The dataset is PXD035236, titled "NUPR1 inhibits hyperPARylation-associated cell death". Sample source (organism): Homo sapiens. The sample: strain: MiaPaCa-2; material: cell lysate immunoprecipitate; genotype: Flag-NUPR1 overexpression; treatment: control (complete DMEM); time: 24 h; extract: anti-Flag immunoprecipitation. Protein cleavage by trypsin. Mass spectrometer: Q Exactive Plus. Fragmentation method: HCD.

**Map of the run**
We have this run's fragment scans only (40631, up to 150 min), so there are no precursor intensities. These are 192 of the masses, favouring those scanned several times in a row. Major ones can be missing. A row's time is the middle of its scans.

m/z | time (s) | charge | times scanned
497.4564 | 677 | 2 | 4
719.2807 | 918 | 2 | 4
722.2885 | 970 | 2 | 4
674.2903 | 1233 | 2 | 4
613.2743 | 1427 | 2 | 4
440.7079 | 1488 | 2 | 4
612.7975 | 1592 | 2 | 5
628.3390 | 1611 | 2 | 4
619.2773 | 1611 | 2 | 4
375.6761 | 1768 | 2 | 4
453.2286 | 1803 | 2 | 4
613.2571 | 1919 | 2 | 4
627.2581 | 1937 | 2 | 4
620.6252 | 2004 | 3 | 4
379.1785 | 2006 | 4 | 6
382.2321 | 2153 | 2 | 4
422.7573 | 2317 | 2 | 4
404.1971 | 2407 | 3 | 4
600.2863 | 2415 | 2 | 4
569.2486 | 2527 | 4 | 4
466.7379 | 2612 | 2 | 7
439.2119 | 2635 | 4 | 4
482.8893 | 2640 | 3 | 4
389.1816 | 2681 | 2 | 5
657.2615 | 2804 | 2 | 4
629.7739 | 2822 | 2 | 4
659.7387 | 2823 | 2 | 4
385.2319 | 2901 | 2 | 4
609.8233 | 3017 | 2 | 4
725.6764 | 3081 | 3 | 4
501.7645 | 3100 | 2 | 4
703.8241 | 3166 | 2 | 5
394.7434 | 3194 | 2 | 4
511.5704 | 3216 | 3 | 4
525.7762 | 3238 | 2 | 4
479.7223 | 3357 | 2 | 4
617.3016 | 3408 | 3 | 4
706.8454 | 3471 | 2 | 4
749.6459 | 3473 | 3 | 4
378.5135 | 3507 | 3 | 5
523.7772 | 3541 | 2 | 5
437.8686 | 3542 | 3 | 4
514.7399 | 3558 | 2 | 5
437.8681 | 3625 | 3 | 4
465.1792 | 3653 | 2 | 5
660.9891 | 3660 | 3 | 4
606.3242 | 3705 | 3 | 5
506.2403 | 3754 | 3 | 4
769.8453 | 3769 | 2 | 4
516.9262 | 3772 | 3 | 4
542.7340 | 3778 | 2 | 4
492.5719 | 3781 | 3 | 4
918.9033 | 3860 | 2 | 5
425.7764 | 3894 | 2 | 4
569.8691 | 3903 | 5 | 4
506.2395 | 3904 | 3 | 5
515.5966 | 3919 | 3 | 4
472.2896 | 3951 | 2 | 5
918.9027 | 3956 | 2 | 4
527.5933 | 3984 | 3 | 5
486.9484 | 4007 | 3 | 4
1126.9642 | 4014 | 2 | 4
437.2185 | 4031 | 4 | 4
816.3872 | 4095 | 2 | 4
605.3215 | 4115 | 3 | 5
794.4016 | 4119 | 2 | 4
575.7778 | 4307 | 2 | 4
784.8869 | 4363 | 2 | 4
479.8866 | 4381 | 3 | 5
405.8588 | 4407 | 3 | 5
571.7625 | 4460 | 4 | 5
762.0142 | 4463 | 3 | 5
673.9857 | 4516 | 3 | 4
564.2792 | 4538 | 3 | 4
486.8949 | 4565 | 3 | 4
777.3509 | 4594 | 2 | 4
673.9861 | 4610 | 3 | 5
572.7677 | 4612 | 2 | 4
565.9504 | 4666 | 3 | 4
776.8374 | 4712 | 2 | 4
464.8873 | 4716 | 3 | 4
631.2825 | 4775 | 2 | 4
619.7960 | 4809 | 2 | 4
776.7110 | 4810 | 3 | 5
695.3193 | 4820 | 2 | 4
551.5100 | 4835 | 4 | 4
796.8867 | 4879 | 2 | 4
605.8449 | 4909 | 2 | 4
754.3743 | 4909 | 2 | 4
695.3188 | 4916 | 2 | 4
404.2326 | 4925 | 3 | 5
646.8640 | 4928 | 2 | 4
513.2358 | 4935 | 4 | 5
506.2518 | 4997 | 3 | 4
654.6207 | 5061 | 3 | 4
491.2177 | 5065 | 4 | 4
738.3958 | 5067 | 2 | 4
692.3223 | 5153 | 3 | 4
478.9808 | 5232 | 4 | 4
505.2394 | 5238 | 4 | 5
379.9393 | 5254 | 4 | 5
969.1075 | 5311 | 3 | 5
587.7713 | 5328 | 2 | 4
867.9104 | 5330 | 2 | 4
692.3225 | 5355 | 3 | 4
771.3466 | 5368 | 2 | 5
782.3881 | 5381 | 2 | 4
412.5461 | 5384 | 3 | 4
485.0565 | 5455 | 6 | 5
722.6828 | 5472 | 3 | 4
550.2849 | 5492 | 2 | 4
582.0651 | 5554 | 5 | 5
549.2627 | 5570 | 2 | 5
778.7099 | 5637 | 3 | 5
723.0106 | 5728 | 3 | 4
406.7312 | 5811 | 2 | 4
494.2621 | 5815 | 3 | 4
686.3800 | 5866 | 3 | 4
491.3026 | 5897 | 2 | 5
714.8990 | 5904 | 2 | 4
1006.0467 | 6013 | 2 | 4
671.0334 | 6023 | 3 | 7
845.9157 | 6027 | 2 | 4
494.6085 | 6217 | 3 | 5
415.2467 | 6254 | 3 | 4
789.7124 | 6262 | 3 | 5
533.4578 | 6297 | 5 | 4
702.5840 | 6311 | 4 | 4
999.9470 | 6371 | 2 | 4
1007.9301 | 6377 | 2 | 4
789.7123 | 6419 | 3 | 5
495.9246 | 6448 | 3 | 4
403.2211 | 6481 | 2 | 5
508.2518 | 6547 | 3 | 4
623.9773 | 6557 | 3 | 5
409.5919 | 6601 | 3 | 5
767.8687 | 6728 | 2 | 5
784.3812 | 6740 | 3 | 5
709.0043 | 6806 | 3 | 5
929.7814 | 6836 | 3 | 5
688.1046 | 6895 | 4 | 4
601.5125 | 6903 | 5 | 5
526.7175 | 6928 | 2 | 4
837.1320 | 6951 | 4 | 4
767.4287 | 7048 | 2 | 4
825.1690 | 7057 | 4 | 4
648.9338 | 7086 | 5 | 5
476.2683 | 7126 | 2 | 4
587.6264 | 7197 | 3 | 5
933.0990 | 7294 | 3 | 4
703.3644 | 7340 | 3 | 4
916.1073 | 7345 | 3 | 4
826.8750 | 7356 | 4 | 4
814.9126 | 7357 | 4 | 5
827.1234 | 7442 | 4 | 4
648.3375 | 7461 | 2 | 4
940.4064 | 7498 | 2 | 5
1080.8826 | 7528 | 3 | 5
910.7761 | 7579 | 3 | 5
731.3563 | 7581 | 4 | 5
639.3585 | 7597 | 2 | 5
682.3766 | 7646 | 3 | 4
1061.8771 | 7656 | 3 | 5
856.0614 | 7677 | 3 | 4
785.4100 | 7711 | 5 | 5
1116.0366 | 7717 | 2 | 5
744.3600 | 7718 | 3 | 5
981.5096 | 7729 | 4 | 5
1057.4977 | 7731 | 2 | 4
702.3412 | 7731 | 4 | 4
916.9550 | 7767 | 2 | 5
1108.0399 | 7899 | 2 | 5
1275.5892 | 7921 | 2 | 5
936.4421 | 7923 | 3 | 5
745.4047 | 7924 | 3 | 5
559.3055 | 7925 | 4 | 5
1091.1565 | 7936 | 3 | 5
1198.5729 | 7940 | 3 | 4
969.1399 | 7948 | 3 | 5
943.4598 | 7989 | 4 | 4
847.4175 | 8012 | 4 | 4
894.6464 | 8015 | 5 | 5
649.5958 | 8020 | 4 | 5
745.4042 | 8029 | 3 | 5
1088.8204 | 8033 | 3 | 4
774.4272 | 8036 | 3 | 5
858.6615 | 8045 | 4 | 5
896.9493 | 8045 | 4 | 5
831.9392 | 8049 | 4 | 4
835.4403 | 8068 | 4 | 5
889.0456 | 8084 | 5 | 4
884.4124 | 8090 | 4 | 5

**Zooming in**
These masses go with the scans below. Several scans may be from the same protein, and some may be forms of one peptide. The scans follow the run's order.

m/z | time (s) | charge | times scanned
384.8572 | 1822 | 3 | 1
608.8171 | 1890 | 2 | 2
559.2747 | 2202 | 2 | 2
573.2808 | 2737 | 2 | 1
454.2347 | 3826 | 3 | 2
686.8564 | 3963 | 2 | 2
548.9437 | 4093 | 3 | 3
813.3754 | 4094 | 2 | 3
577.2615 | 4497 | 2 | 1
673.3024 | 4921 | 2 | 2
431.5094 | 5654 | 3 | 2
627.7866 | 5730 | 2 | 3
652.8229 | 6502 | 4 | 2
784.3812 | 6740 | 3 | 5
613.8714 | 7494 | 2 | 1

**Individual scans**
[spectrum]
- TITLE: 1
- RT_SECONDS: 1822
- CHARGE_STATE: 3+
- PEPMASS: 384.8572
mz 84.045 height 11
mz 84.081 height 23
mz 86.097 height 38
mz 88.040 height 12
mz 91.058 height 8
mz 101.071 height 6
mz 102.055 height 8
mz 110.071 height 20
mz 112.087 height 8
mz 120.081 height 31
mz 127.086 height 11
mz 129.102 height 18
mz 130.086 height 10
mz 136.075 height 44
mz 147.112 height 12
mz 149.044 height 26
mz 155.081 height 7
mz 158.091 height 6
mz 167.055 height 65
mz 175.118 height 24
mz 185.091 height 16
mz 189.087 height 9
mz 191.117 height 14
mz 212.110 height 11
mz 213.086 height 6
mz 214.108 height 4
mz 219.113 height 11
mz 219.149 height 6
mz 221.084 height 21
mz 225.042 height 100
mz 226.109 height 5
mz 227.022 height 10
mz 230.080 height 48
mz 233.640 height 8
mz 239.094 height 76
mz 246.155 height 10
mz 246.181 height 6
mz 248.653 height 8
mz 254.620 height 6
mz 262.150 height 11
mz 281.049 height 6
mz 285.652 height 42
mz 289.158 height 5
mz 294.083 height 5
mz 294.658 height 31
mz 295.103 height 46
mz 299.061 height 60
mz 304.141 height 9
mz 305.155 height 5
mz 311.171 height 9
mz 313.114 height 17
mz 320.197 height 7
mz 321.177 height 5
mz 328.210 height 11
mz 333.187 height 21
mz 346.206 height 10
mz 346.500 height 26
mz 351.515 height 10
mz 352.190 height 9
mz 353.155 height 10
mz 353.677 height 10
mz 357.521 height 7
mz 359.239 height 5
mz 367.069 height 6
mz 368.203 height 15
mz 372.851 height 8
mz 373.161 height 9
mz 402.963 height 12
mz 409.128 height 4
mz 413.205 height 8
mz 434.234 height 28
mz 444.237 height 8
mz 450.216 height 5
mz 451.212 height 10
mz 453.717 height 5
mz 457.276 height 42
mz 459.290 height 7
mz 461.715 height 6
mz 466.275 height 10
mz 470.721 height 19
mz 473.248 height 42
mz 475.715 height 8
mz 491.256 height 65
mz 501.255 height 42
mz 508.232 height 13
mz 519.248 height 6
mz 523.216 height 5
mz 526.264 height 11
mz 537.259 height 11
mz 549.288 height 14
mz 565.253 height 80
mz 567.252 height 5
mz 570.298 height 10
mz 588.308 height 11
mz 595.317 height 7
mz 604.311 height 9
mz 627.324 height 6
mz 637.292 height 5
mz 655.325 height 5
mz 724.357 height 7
Peak annotations: 112.087 imm R-NH3, 120.081 imm F, 158.091 y1-NH3, 175.118 y1, 226.109 b3++, 254.620 b4++, 262.150 y2, 285.652 y6-H2O++, 294.658 y6++, 304.141 b2, 333.187 y3, 434.234 y4, 444.237 b4-CH4SO, 451.212 b3, 473.248 y5-H2O, 491.256 y5, 501.255 b5-CH4SO, 508.232 b4, 537.259 a5, 565.253 b5, 570.298 y6-H2O, 588.308 y6, 627.324 y7-H2O, 655.325 b7-CH4SO
Putative peptide: RM(+15.99)FGGPGTASR - 99%

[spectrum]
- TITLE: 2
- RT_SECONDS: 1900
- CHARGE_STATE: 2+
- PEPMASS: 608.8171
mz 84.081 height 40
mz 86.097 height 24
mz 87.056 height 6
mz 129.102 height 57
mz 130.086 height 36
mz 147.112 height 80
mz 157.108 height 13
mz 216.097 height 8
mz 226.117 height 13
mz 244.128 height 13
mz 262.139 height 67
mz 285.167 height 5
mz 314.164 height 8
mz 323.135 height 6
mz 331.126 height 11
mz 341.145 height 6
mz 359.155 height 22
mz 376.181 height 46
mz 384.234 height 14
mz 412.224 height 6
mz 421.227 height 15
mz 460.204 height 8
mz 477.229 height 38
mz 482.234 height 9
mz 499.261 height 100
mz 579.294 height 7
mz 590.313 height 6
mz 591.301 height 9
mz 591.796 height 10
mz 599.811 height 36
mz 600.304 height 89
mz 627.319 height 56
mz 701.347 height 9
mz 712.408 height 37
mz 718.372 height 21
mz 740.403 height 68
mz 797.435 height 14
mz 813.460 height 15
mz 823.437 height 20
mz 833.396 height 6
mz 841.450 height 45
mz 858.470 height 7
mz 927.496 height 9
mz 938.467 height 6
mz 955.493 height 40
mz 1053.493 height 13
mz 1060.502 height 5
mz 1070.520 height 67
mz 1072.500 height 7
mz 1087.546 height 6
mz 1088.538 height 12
Peak annotations: 84.081 imm K-NH3, 86.097 imm L/I, 87.056 imm N, 129.102 y1-H2O, 130.086 y1-NH3, 147.112 y1, 216.097 int TN, 244.128 y2-H2O, 262.139 y2, 285.167 b2, 314.164 b5++, 331.126 int TND, 359.155 y3-NH3, 376.181 y3, 384.234 b3, 412.224 b7-H2O++, 421.227 b7++, 460.204 y4-NH3, 477.229 y4, 482.234 b4-NH3, 499.261 b4, 590.313 y5, 599.811 parent-H2O++, 600.304 parent-NH3++, 627.319 b5, 701.347 y6-NH3, 712.408 a6, 718.372 y6, 740.403 b6, 813.460 a7, 823.437 b7-H2O, 833.396 y7, 841.450 b7, 927.496 a8, 938.467 b8-NH3, 955.493 b8, 1053.493 b9-NH3, 1070.520 b9
Putative peptide: RQVDQLTNDK - 99%

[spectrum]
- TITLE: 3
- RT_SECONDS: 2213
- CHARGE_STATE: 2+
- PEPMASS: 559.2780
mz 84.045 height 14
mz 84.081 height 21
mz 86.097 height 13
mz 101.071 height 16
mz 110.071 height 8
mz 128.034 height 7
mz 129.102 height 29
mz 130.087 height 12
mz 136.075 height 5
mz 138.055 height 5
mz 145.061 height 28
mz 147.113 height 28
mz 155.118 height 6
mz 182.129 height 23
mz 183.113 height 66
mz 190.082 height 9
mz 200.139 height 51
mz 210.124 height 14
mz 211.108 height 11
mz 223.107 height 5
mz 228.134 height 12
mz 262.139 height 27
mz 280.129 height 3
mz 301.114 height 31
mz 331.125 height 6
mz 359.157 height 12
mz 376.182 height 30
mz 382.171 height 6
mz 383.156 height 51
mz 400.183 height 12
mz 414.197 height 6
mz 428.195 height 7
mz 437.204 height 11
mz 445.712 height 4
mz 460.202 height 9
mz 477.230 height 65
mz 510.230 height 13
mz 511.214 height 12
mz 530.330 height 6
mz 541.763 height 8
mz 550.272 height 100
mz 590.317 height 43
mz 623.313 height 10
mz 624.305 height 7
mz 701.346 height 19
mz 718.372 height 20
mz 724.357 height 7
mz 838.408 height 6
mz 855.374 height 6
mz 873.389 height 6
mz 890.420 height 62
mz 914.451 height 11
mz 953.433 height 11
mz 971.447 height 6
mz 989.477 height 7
Relative to scan 2, this peptide measures about 99.08 Da lighter. The peaks in common include that scan's y1, y2, y3, y4, y5 and y6. Moved by the same mass: scan 2's b4 to 400.183 (b3 here), b9 to 971.447 (b8 here).
Peak annotations: 84.045 imm Q-NH3, 84.081 imm K-NH3, 86.097 imm L/I, 101.071 a1, 129.102 y1-H2O, 130.087 y1-NH3, 147.113 y1, 200.139 a2, 210.124 b2-H2O, 211.108 b2-NH3, 228.134 b2, 262.139 y2, 301.114 int D(+57.02)Q, 331.125 int TND, 359.157 y3-NH3, 376.182 y3, 382.171 b3-H2O, 383.156 b3-NH3, 400.183 b3, 414.197 int D(+57.02)QL, 437.204 y7-NH3++, 445.712 y7++, 460.202 y4-NH3, 477.230 y4, 510.230 b4-H2O, 511.214 b4-NH3, 550.272 parent-H2O++, 590.317 y5, 623.313 b5-H2O, 701.346 y6-NH3, 718.372 y6, 724.357 b6-H2O, 838.408 b7-H2O, 873.389 y7-NH3, 890.420 y7, 953.433 b8-H2O, 971.447 b8
Putative peptide: QVD(+57.02)QLTNDK - 90%

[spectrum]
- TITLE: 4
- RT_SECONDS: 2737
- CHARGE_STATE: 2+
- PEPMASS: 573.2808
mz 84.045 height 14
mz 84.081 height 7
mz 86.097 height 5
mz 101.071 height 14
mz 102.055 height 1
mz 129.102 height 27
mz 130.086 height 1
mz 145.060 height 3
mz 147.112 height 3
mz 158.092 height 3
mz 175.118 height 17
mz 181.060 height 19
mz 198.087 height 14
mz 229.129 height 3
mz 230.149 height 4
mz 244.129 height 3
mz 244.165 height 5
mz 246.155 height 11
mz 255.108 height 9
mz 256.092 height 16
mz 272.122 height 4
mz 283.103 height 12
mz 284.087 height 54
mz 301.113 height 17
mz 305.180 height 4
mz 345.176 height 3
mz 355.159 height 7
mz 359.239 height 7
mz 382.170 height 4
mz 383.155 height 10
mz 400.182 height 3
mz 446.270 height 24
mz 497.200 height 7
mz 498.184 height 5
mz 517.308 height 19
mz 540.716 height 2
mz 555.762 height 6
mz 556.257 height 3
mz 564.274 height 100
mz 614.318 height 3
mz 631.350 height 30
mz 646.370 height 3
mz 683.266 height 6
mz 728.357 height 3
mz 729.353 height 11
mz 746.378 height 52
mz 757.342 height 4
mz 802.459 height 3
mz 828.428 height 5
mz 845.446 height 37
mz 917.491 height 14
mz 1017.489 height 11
Peak annotations: 84.045 imm Q-NH3, 86.097 imm L/I, 101.071 a1, 158.092 y1-NH3, 175.118 y1, 229.129 y2-NH3, 244.129 int D(+57.02)V-CO, 246.155 y2, 272.122 int D(+57.02)V, 283.103 b2-H2O, 284.087 b2-NH3, 301.113 b2, 359.239 y3, 382.170 b3-H2O, 383.155 b3-NH3, 400.182 b3, 446.270 y4, 497.200 b4-H2O, 498.184 b4-NH3, 517.308 y5, 564.274 parent-H2O++, 614.318 y6-NH3, 631.350 y6, 683.266 b6-NH3, 729.353 y7-NH3, 746.378 y7, 845.446 y8, 1017.489 y9
Putative peptide: QD(+57.02)VDNASLAR - 90%

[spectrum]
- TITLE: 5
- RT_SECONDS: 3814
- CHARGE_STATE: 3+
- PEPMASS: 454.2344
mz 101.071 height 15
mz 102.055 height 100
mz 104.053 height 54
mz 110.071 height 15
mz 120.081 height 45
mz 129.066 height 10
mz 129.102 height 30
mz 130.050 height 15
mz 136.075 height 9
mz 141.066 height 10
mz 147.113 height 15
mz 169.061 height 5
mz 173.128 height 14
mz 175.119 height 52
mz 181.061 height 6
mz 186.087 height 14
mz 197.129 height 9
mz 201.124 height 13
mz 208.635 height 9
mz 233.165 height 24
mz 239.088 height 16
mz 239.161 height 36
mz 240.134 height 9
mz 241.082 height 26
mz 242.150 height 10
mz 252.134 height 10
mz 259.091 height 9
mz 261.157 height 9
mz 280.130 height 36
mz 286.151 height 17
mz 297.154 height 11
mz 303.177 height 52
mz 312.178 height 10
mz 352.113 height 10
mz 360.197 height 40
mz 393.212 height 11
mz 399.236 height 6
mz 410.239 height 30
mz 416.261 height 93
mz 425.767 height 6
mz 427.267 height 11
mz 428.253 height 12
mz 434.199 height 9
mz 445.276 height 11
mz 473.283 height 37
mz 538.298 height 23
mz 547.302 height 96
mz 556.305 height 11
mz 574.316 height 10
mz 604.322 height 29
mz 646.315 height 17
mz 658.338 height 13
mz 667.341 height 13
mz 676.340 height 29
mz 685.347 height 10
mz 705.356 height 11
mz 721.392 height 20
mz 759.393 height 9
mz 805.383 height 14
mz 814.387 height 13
Peak annotations: 101.071 imm Q, 102.055 a1, 104.053 imm M, 175.119 y1, 208.635 y3++, 241.082 int EE-H2O, 242.150 int LQ, 259.091 int EE, 286.151 y2-NH3, 297.154 b2-H2O, 303.177 y2, 399.236 y3-NH3, 410.239 b3-H2O, 416.261 y3, 427.267 int K(+57.02)LQ, 428.253 b3, 538.298 b4-H2O, 547.302 y4, 556.305 b4, 658.338 y5-H2O, 667.341 b5-H2O, 676.340 y5, 685.347 b5, 805.383 y6, 814.387 b6
Putative peptide: EK(+57.02)LQEEMLQR - 35%; or E(+57.02)KLQEEMLQR - 25%; or (+57.02)-EKLQEEMLQR - 15%

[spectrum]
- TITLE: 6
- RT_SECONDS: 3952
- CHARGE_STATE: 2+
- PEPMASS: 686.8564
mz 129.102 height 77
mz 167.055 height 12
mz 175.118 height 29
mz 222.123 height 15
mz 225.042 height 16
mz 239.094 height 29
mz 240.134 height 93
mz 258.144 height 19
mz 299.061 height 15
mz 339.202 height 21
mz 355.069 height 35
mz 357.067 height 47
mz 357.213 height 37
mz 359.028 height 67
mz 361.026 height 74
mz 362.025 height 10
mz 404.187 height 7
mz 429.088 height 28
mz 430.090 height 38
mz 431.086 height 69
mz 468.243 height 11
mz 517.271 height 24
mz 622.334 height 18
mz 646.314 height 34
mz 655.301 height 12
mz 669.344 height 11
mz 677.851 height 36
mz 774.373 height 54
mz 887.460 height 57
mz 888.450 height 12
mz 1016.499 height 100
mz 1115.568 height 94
Peak annotations: 175.118 y1, 240.134 b2-H2O, 258.144 b2, 339.202 b3-H2O, 357.213 b3, 404.187 y3, 468.243 b4-H2O, 517.271 y4, 622.334 y10++, 646.314 y5, 677.851 parent-H2O++, 774.373 y6, 887.460 y7, 1016.499 y8, 1115.568 y9
Putative peptide: EKVELQELNDR - 99%

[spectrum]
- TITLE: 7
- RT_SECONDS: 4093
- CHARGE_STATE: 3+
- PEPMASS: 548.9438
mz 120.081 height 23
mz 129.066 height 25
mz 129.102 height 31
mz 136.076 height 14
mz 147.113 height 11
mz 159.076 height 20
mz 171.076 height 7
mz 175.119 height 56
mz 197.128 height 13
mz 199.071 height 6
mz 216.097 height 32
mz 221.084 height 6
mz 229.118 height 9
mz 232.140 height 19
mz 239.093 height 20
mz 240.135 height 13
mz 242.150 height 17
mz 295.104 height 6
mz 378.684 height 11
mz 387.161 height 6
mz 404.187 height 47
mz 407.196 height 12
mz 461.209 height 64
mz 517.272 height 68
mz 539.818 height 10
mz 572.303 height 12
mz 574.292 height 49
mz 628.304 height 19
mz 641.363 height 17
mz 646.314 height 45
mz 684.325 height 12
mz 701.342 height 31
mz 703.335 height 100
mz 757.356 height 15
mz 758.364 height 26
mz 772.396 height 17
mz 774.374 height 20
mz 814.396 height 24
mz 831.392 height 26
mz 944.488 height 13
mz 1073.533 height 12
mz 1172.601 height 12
Against scan 6, the neutral mass is about 272.11 Da heavier. Shared peaks include that scan's y1, y3, y4, y5 and y6.
Peak annotations: 175.119 y1, 199.071 b2-NH3, 216.097 b2, 242.150 int LQ, 378.684 y6-H2O++, 387.161 y3-NH3, 404.187 y3, 517.272 y4, 572.303 b5, 628.304 y5-H2O, 646.314 y5, 758.364 b6, 774.374 y6
Putative peptide: TNEKVE(+57.02)LQELNDR - 55%; or TNEKVELQE(+57.02)LNDR - 10%

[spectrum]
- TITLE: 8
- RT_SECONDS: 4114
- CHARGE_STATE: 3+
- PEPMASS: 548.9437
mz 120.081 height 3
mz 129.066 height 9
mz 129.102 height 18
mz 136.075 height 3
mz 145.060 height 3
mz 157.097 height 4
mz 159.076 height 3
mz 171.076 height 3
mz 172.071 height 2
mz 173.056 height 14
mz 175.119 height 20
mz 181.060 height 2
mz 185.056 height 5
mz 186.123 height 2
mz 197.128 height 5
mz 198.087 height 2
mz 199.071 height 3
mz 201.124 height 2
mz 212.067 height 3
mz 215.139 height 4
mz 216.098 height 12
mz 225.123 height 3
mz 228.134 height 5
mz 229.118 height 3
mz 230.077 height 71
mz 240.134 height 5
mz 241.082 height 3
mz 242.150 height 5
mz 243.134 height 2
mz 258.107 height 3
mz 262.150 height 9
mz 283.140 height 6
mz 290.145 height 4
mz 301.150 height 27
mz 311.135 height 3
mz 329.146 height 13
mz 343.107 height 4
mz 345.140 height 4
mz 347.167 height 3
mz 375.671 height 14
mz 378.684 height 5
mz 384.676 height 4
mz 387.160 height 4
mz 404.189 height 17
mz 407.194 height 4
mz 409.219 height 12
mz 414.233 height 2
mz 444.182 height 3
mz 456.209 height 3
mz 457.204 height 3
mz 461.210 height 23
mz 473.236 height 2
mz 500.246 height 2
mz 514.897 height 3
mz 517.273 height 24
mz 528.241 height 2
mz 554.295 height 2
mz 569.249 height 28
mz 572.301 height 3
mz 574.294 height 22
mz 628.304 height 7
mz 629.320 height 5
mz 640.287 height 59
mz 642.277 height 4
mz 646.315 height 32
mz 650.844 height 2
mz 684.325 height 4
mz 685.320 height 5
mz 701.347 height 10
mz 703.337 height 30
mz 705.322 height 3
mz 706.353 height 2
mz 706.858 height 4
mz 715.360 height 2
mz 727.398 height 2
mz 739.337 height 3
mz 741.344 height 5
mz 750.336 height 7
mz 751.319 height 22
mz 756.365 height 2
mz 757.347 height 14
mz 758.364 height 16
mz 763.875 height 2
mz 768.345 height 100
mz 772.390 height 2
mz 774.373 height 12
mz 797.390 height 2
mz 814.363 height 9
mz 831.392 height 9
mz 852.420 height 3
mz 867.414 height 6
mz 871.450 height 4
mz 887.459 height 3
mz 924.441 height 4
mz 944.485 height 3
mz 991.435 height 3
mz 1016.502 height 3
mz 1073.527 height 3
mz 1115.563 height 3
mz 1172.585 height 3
Compared with scan 6, this peptide measures about 272.11 Da heavier. Recurring here: scan 6's y1, y3, y4, y5, y6 and y7.
Peak annotations: 175.119 y1, 198.087 b2-H2O, 199.071 b2-NH3, 216.098 b2, 290.145 y2, 345.140 b3, 378.684 y6-H2O++, 387.160 y3-NH3, 404.189 y3, 414.233 int KVE(+57.02), 456.209 b4-NH3, 473.236 b4, 500.246 y4-NH3, 517.273 y4, 554.295 b5-H2O, 572.301 b5, 628.304 y5-H2O, 646.315 y5, 650.844 y10++, 706.353 y11-H2O++, 706.858 y11-NH3++, 715.360 y11++, 741.344 b6-NH3, 756.365 y6-H2O, 757.347 y6-NH3, 758.364 b6, 763.875 y12-NH3++, 772.390 y12++, 774.373 y6, 871.450 b7, 887.459 y7, 1073.527 y8, 1172.585 y9
Putative peptide: TNEKVE(+57.02)LQELNDR - 70%

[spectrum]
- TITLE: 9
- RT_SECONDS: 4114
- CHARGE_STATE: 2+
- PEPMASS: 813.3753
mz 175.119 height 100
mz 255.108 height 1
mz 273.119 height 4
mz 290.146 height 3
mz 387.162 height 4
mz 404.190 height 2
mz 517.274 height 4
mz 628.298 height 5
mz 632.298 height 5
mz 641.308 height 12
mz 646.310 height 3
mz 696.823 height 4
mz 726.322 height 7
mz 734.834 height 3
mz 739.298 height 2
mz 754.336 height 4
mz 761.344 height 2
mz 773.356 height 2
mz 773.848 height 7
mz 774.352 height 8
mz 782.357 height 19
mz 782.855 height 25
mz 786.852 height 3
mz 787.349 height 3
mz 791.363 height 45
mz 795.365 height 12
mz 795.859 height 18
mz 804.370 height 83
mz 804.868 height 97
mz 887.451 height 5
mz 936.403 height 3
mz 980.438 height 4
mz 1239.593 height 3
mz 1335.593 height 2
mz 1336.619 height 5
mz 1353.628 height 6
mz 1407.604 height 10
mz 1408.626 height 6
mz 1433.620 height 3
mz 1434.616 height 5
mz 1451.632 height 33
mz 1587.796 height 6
Compared with scan 6, this peptide measures about 253.04 Da heavier. Shared peaks include scan 6's y1, y3, y4, y5 and y7.
Peak annotations: 175.119 y1, 273.119 y2-NH3, 290.146 y2, 387.162 y3-NH3, 404.190 y3, 517.274 y4, 628.298 y5-H2O, 646.310 y5, 696.823 y11-H2O++, 726.322 b12++, 739.298 b6, 754.336 y12-NH3++, 804.370 parent-H2O++, 804.868 parent-NH3++, 887.451 y7, 980.438 b8, 1336.619 b11, 1433.620 b12-H2O, 1434.616 b12-NH3, 1451.632 b12
Putative peptide: TNEKVELQELNDR + a calcium ion in place of two protons (+37.947 Da) (site open) - 90%

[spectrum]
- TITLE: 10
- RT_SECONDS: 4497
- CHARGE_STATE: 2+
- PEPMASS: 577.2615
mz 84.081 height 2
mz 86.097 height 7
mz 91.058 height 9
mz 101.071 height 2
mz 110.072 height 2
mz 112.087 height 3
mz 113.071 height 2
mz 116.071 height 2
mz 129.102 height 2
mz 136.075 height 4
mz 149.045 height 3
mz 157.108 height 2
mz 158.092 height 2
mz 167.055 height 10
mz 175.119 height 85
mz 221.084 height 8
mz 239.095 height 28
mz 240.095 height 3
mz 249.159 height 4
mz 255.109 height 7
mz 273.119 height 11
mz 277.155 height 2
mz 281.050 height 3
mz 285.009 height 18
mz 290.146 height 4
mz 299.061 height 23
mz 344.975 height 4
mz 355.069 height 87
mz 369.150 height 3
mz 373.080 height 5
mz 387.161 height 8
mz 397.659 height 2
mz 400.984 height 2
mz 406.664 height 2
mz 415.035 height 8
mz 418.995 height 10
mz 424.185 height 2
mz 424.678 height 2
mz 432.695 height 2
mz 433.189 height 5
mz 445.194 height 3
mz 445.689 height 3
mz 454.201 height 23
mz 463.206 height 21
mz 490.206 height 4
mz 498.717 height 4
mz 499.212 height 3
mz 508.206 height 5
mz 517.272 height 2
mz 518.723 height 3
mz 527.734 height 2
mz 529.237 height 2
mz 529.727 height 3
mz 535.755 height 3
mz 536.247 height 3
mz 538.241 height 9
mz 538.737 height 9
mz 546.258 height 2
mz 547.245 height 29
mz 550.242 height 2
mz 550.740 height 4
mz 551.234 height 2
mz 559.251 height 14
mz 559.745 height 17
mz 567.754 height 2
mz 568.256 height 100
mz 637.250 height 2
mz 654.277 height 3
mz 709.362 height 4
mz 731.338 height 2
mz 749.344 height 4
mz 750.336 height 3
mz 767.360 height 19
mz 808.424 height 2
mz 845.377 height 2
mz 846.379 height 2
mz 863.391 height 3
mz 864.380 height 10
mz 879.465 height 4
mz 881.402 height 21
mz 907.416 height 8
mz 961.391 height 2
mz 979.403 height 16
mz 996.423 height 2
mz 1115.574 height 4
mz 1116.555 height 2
Peak annotations: no assignments
Putative peptide: no confident match

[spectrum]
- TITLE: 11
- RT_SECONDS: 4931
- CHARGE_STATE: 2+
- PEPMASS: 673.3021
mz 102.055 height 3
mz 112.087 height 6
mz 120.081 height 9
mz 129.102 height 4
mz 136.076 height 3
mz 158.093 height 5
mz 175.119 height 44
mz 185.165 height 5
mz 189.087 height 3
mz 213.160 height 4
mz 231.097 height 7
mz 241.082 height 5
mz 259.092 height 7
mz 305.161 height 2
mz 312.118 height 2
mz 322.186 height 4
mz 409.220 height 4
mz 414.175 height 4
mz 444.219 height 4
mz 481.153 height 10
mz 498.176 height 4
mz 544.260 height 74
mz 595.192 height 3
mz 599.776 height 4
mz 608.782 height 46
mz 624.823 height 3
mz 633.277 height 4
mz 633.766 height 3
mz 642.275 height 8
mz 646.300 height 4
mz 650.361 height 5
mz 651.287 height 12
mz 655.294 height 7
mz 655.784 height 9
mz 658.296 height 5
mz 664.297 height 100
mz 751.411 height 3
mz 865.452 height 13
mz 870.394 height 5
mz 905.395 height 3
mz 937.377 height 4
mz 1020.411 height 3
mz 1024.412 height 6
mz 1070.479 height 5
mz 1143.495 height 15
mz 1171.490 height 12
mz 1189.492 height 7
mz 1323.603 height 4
Peak annotations: 102.055 a1, 112.087 imm R-NH3, 120.081 imm F, 158.093 y1-NH3, 175.119 y1, 231.097 a2, 241.082 b2-H2O, 259.092 b2, 305.161 y2-NH3, 312.118 b3-H2O, 322.186 y2, 409.220 y3, 481.153 b4, 544.260 y9++, 595.192 b5, 599.776 y10-H2O++, 608.782 y10++, 650.361 y5, 664.297 parent-H2O++, 751.411 y6, 865.452 y7, 937.377 b8, 1024.412 b9, 1070.479 y9-NH3, 1143.495 a10, 1171.490 b10
Putative peptide: EEAENTLQSFR and a sodium ion in place of a proton (+21.982 Da), position not fixed by the fragments - 90%

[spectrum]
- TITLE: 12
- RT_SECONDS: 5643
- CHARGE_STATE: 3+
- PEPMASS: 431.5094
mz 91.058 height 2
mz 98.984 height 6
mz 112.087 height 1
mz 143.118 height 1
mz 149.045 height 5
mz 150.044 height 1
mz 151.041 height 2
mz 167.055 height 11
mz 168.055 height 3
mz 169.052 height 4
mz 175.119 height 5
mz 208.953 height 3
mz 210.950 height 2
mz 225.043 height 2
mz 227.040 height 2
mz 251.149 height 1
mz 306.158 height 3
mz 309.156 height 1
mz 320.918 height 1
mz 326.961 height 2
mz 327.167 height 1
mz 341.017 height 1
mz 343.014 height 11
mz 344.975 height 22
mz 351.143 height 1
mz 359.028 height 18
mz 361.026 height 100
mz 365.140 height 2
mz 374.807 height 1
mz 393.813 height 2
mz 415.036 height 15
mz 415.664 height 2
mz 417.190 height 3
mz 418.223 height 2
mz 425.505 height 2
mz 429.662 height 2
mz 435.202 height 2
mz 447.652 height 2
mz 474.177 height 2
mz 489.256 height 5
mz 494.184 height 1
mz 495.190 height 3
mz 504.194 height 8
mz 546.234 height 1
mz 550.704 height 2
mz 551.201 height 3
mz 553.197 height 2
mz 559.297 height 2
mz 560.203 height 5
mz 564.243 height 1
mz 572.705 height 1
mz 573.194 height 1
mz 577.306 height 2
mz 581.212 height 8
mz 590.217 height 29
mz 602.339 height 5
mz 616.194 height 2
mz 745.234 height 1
Peak annotations: 112.087 imm R-NH3, 143.118 a2, 175.119 y1, 306.158 y2, 374.807 y8+++, 393.813 y9+++, 417.190 y3-H2O, 425.505 parent-H2O+++, 435.202 y3, 447.652 y6++, 495.190 y7-H2O++, 504.194 y7++, 546.234 y4-H2O, 553.197 y8-NH3++, 564.243 y4, 581.212 y9-H2O++, 590.217 y9++
Putative peptide: LGDLYEEEMR + a calcium ion in place of two protons (+37.947 Da) (site open) - 90%

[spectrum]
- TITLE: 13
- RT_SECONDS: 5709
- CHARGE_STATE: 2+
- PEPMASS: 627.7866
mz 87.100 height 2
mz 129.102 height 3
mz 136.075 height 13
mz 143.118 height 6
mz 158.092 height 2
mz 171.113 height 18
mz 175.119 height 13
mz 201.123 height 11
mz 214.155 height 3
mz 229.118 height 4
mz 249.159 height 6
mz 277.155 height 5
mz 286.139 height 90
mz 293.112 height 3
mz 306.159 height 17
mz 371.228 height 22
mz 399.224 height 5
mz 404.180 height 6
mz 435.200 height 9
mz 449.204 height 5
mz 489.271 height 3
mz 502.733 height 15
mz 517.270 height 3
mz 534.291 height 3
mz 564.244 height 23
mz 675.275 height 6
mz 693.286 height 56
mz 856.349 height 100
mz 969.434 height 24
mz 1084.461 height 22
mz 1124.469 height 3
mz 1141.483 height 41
Against scan 12, this peptide measures about 37.95 Da lighter. Recurring here: scan 12's y1, y2, y3 and y4.
Peak annotations: 136.075 imm Y, 143.118 a2, 158.092 y1-NH3, 171.113 b2, 175.119 y1, 201.123 int DL-CO, 229.118 int DL, 249.159 int LY-CO, 277.155 int LY, 286.139 b3, 293.112 int YE, 306.159 y2, 371.228 a4, 399.224 b4, 435.200 y3, 449.204 int GDLY, 564.244 y4, 675.275 y5-H2O, 693.286 y5, 856.349 y6, 969.434 y7, 1084.461 y8, 1141.483 y9
Putative peptide: LGDLYEEEMR - 99%

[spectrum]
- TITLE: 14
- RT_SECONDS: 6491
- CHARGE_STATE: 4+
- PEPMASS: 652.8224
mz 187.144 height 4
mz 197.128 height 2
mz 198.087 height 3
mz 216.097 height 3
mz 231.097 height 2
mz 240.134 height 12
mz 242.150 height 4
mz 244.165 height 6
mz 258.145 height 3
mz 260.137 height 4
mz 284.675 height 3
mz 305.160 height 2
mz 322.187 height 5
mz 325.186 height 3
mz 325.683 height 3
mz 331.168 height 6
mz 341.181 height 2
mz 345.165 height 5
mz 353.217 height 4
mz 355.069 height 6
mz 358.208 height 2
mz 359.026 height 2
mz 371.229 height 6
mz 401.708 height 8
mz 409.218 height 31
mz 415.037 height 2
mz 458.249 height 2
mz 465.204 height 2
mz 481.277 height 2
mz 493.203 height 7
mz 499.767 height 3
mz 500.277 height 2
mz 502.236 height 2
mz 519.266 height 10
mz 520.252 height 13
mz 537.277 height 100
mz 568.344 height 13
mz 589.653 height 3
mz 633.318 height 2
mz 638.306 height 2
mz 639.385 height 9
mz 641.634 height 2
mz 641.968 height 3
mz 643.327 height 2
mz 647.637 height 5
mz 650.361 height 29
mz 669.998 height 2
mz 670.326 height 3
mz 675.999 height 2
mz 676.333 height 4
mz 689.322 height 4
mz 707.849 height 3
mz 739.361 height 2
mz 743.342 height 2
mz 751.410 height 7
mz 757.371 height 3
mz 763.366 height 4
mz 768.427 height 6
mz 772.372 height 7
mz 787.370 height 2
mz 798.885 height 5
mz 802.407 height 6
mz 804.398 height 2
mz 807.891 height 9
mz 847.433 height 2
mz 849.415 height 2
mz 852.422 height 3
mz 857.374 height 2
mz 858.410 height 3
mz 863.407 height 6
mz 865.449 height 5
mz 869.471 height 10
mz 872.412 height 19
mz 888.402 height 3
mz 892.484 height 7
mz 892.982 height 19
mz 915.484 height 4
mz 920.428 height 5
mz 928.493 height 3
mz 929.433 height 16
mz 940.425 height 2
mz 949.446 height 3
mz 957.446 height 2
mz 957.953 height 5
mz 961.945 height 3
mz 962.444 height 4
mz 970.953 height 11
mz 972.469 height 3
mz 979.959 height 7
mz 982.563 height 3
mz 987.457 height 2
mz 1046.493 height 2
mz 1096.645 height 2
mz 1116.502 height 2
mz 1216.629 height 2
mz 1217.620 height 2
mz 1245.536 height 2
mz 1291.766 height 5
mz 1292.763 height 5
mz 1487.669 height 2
Compared with scan 11, this peptide measures about 1262.67 Da heavier. Shared peaks include that scan's y2, y3, y5, y6 and y7.
Peak annotations: 198.087 int NT-H2O, 216.097 int NT, 240.134 b2-H2O, 242.150 int LQ, 258.145 b2, 260.137 y4-H2O++, 305.160 y2-NH3, 322.187 y2, 325.683 y5++, 353.217 b3-H2O, 371.229 b3, 409.218 y3, 481.277 b4-H2O, 519.266 y4-H2O, 520.252 y4-NH3, 537.277 y4, 643.327 b10++, 650.361 y5, 707.849 b11++, 739.361 b6-H2O, 751.410 y6, 757.371 b6, 763.366 b12-H2O++, 772.372 b12++, 798.885 b13-H2O++, 804.398 y13++, 807.891 b13++, 847.433 y7-H2O, 852.422 y14-NH3++, 863.407 b14-H2O++, 865.449 y7, 872.412 b14++, 888.402 b7, 920.428 b15-H2O++, 929.433 b15++, 970.953 b16-H2O++, 979.959 b16++, 1046.493 y17-H2O++
Putative peptide: EKLQEEMLQREEAENTLQSFR - 99%
Further peaks fit a co-eluting peptide: VAPEEHPVLLTEAPLNPK/3 at m/z 652.03, with 244.165 y2, 358.208 y3, 568.344 y5, 639.385 y6, 768.427 y7, 869.471 y8, 1291.766 y12

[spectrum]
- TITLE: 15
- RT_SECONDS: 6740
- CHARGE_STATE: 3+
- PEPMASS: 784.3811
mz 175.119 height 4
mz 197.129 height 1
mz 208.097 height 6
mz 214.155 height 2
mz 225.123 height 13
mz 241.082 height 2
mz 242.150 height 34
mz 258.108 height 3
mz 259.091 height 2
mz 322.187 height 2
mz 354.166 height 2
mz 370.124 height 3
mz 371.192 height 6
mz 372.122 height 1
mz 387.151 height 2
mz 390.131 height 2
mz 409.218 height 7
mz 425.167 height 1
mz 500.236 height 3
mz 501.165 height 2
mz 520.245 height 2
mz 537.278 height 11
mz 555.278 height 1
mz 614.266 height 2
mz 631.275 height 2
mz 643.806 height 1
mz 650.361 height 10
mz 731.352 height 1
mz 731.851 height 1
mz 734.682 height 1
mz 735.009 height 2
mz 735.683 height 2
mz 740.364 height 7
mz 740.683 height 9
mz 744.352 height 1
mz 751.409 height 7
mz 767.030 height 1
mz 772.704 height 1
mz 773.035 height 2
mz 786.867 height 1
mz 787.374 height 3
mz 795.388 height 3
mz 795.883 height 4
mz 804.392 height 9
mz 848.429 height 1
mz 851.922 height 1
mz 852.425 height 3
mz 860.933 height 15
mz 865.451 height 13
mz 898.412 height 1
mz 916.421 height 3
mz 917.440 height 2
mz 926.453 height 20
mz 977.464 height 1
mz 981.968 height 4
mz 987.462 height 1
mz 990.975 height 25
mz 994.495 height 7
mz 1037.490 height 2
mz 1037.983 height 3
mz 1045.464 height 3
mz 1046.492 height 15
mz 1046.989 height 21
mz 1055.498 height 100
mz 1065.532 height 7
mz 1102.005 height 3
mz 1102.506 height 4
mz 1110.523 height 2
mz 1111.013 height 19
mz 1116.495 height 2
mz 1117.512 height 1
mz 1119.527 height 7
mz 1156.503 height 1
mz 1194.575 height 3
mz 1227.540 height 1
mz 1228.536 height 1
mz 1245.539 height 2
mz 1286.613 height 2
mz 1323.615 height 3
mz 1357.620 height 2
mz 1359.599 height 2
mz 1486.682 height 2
Relative to scan 14, the neutral mass is about 257.14 Da lighter. The peaks in common include scan 14's y2, y3, y4, y5, y6, y7 and y13++. Shifted by that mass, divided by the ion's charge: that scan's b6 to 500.236 (b4 here), b7 to 631.275 (b5 here), b12++ to 643.806 (b10++ here).
Peak annotations: 175.119 y1, 214.155 a2, 225.123 b2-NH3, 241.082 int EE-H2O, 242.150 b2, 258.108 int QE, 259.091 int EE, 322.187 y2, 354.166 b3-NH3, 371.192 b3, 372.122 int EEM-H2O, 387.151 int QEE, 390.131 int EEM, 409.218 y3, 500.236 b4, 537.278 y4, 631.275 b5, 643.806 b10++, 650.361 y5, 731.352 y12-H2O++, 731.851 y12-NH3++, 740.364 y12++, 744.352 b6, 751.409 y6, 795.388 y13-H2O++, 795.883 y13-NH3++, 804.392 y13++, 848.429 y7-NH3, 851.922 y14-H2O++, 852.425 y14-NH3++, 860.933 y14++, 865.451 y7, 917.440 y15-H2O++, 926.453 y15++, 977.464 y8-NH3, 981.968 y16-H2O++, 990.975 y16++, 994.495 y8, 1046.492 y17-H2O++, 1046.989 y17-NH3++, 1055.498 y17++, 1065.532 y9, 1110.523 y18-H2O++, 1111.013 y18-NH3++, 1119.527 y18++, 1194.575 y10, 1286.613 b10, 1323.615 y11, 1486.682 b12
Putative peptide: LQEEMLQREEAENTLQSFR - 99%

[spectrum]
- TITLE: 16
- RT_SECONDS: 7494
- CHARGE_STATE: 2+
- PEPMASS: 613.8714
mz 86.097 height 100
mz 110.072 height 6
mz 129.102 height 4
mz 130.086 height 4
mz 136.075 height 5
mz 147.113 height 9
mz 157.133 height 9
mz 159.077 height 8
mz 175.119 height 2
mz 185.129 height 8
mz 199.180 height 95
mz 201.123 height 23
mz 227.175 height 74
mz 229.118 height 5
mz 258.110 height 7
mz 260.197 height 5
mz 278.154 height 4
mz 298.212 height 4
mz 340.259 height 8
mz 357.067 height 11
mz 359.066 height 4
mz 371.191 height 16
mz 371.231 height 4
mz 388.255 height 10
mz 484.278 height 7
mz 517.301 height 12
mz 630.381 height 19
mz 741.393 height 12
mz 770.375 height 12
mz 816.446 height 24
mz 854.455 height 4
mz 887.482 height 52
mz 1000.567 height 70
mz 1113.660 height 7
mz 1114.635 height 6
Peak annotations: 86.097 imm L/I, 129.102 y1-H2O, 130.086 y1-NH3, 147.113 y1, 157.133 int LA-CO, 185.129 int LA, 199.180 a2, 227.175 b2, 258.110 int AE(+57.02), 260.197 y2, 298.212 int LLA, 340.259 b3, 371.191 int LAE(+57.02), 371.231 y3-NH3, 388.255 y3, 484.278 int LLAE(+57.02), 517.301 y4, 630.381 y5, 816.446 y6, 887.482 y7, 1000.567 y8, 1113.660 y9
Putative peptide: ILLAE(+57.02)LEQLK - 90%

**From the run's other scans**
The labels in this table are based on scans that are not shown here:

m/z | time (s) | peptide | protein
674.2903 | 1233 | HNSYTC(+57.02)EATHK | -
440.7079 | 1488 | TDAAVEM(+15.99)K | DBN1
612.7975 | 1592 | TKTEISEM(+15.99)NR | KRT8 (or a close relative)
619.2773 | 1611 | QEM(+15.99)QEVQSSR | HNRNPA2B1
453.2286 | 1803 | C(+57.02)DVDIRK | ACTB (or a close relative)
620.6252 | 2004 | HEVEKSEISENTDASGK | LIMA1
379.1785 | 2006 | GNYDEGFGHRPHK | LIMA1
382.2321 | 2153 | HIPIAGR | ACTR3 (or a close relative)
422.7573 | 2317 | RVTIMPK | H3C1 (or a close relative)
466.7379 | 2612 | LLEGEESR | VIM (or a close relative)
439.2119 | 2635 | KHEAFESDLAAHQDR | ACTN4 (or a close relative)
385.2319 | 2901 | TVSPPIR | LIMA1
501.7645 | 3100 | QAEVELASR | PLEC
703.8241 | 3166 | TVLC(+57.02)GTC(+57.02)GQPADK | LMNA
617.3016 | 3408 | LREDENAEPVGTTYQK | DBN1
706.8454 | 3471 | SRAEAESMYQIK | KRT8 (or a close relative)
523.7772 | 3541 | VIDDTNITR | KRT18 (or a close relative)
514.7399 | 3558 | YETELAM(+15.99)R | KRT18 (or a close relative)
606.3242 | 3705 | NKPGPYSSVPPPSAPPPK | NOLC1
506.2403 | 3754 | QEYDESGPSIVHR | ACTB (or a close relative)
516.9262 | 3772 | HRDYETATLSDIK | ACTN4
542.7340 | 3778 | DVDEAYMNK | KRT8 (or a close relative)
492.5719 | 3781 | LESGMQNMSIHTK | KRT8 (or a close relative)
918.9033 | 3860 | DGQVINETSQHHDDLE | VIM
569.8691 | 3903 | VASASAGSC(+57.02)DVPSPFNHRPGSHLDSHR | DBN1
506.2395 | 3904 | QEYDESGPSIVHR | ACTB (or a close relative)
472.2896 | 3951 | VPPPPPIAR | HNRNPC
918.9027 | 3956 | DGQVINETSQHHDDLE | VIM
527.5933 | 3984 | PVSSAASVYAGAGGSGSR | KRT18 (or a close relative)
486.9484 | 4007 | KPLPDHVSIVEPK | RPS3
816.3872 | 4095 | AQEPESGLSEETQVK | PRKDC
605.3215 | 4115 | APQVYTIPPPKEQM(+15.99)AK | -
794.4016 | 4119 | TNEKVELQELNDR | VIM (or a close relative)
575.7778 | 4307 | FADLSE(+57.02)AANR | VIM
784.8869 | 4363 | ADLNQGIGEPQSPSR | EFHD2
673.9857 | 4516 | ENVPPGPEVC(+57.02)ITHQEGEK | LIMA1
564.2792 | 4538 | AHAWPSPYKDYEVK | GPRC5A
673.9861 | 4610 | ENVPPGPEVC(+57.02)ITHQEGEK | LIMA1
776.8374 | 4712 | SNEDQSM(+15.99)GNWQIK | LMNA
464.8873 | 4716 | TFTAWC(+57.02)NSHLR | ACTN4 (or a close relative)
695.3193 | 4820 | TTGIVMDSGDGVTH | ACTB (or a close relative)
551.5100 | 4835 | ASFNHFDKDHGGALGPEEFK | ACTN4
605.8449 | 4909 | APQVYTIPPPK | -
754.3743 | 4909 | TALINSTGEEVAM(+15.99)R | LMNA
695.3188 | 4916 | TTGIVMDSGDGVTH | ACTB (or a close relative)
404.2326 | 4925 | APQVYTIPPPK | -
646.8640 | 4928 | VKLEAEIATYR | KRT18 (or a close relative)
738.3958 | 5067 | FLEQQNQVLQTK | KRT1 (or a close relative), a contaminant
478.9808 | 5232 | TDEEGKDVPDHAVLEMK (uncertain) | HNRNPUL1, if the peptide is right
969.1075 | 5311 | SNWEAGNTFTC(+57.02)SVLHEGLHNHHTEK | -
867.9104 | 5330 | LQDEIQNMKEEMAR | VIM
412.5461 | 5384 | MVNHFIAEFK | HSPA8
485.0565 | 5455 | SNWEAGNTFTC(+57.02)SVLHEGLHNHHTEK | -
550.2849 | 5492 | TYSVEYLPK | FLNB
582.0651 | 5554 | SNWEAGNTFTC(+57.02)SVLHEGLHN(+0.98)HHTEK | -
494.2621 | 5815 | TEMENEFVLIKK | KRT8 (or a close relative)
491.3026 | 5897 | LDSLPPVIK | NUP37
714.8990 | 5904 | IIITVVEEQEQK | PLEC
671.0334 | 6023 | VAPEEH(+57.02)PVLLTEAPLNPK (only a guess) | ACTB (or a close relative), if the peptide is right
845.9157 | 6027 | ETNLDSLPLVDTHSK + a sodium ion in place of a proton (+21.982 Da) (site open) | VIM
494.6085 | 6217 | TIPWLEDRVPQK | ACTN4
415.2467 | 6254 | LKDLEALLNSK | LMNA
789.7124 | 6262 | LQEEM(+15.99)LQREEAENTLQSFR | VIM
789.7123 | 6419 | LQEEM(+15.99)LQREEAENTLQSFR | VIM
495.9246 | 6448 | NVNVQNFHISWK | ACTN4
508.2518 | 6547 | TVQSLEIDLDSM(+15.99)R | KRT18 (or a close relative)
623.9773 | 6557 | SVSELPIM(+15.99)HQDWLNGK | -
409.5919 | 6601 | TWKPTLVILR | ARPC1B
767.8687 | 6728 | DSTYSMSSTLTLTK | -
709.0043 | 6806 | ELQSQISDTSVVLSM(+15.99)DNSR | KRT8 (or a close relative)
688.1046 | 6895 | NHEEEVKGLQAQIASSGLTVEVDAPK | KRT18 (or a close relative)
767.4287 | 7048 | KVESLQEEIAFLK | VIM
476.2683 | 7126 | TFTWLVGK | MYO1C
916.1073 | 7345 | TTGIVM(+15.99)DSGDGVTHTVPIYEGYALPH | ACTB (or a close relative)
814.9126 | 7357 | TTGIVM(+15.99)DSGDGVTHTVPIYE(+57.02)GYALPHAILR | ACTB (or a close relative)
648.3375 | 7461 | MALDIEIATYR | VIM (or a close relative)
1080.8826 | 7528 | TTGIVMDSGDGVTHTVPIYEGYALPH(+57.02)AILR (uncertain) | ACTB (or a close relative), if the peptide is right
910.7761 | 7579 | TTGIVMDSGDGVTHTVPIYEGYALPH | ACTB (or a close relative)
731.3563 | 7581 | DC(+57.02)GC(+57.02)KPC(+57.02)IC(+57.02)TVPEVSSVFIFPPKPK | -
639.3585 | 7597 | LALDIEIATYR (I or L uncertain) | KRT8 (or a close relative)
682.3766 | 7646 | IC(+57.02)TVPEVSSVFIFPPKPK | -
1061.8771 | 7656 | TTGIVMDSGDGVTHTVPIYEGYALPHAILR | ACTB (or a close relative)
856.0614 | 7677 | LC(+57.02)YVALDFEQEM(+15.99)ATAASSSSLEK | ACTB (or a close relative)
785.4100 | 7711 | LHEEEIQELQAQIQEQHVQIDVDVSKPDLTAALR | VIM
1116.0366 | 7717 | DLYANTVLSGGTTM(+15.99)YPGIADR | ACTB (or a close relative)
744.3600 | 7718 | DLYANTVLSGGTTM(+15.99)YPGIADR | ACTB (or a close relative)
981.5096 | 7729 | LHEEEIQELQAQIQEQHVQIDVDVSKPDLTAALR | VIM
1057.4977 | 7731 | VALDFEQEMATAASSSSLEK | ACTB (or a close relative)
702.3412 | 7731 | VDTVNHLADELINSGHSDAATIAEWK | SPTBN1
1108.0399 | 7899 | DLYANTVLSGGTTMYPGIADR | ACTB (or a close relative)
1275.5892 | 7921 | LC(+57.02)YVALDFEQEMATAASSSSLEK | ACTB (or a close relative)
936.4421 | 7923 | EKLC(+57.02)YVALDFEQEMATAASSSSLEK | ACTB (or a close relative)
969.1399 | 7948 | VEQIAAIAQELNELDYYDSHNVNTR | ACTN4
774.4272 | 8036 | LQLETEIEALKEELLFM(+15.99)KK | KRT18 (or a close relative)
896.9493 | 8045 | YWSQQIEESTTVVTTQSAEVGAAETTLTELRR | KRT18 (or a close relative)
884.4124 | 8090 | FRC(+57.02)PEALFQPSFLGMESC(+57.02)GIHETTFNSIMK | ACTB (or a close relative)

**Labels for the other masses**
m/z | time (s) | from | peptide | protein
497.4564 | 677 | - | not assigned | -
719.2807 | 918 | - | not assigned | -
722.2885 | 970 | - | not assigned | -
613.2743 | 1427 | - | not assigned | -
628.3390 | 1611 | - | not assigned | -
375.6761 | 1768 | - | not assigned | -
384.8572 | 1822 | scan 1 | RM(+15.99)FGGPGTASR | VIM
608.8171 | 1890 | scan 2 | RQVDQLTNDK | VIM
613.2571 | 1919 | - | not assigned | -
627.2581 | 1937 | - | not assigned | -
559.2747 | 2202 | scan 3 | QVD(+57.02)QLTNDK | VIM
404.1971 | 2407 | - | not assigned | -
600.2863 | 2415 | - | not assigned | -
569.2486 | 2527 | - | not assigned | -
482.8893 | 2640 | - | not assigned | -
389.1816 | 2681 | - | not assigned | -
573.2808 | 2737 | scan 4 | QD(+57.02)VDNASLAR | VIM
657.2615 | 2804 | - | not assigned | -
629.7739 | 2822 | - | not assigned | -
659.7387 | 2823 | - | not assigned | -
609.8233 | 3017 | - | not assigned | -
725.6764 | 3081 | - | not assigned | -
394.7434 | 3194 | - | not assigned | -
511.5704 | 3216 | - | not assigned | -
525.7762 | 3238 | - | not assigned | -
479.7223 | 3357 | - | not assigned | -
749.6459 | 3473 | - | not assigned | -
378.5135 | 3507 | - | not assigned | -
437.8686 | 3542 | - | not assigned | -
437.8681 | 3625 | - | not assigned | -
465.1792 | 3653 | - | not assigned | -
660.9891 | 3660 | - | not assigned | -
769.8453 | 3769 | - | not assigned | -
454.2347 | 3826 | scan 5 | EK(+57.02)LQEEMLQR (only a guess) | VIM, if the peptide is right
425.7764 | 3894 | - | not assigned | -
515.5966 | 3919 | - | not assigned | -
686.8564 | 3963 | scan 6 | EKVELQELNDR | VIM (or a close relative)
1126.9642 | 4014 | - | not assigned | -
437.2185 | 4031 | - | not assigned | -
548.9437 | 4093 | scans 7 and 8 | TNEKVE(+57.02)LQELNDR (uncertain) | VIM (or a close relative), if the peptide is right
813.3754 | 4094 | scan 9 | TNEKVELQELNDR plus a calcium ion in place of two protons (+37.947 Da), site not determined | VIM (or a close relative)
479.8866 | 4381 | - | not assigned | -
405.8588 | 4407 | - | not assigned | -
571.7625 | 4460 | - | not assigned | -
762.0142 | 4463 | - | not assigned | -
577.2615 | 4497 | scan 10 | not assigned | -
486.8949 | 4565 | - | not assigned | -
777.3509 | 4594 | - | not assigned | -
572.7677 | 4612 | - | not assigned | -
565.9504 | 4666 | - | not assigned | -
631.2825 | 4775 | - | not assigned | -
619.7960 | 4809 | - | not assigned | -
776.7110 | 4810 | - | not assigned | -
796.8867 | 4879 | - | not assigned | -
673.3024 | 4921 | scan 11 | EEAENTLQSFR and a sodium ion in place of a proton (+21.982 Da), position not fixed by the fragments | VIM
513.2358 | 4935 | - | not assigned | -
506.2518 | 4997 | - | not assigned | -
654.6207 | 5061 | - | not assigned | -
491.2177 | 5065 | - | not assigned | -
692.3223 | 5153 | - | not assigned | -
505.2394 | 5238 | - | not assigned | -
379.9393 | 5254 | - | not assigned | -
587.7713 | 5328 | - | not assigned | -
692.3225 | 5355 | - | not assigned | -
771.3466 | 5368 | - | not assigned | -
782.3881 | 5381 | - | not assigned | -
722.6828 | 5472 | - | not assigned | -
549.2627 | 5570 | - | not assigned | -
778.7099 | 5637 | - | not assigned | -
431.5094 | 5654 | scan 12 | LGDLYEEEMR with a calcium ion in place of two protons (+37.947 Da); the site is not settled | VIM
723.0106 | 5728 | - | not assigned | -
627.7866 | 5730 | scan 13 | LGDLYEEEMR | VIM
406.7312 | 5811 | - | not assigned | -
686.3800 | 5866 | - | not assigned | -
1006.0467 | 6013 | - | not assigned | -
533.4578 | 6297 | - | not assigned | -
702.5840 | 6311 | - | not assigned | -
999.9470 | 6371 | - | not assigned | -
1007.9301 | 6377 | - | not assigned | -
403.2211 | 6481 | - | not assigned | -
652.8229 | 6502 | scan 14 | EKLQEEMLQREEAENTLQSFR | VIM
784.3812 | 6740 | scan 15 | LQEEMLQREEAENTLQSFR | VIM
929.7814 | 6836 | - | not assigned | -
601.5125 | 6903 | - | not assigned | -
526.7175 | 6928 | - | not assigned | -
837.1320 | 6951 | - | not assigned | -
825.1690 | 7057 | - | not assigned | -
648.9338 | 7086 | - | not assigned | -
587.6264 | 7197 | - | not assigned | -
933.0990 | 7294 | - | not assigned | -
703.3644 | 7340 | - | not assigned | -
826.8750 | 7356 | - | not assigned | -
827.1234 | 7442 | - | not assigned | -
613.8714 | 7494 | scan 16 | ILLAE(+57.02)LEQLK | VIM
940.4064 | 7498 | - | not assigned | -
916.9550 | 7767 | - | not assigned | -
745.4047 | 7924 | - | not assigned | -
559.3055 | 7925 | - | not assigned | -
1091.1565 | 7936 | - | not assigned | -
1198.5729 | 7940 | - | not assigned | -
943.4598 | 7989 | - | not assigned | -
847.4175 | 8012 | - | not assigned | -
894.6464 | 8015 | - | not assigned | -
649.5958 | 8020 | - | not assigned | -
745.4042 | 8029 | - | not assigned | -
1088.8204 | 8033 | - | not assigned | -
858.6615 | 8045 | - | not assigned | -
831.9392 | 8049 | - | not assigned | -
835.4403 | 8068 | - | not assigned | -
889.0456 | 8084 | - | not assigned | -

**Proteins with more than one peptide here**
- Scans 1, 2, 3, 4, 6, 9, 11, 12, 13, 14, 15 and 16: 11 peptides of Vimentin (VIM, P08670). These scans cover residues 13-23, 101-113, 130-139, 146-155, 159-168 and 187-217 of its 466 residues. 2 of the peptides could also come from a close relative. Scans 5, 7 and 8 may belong here too.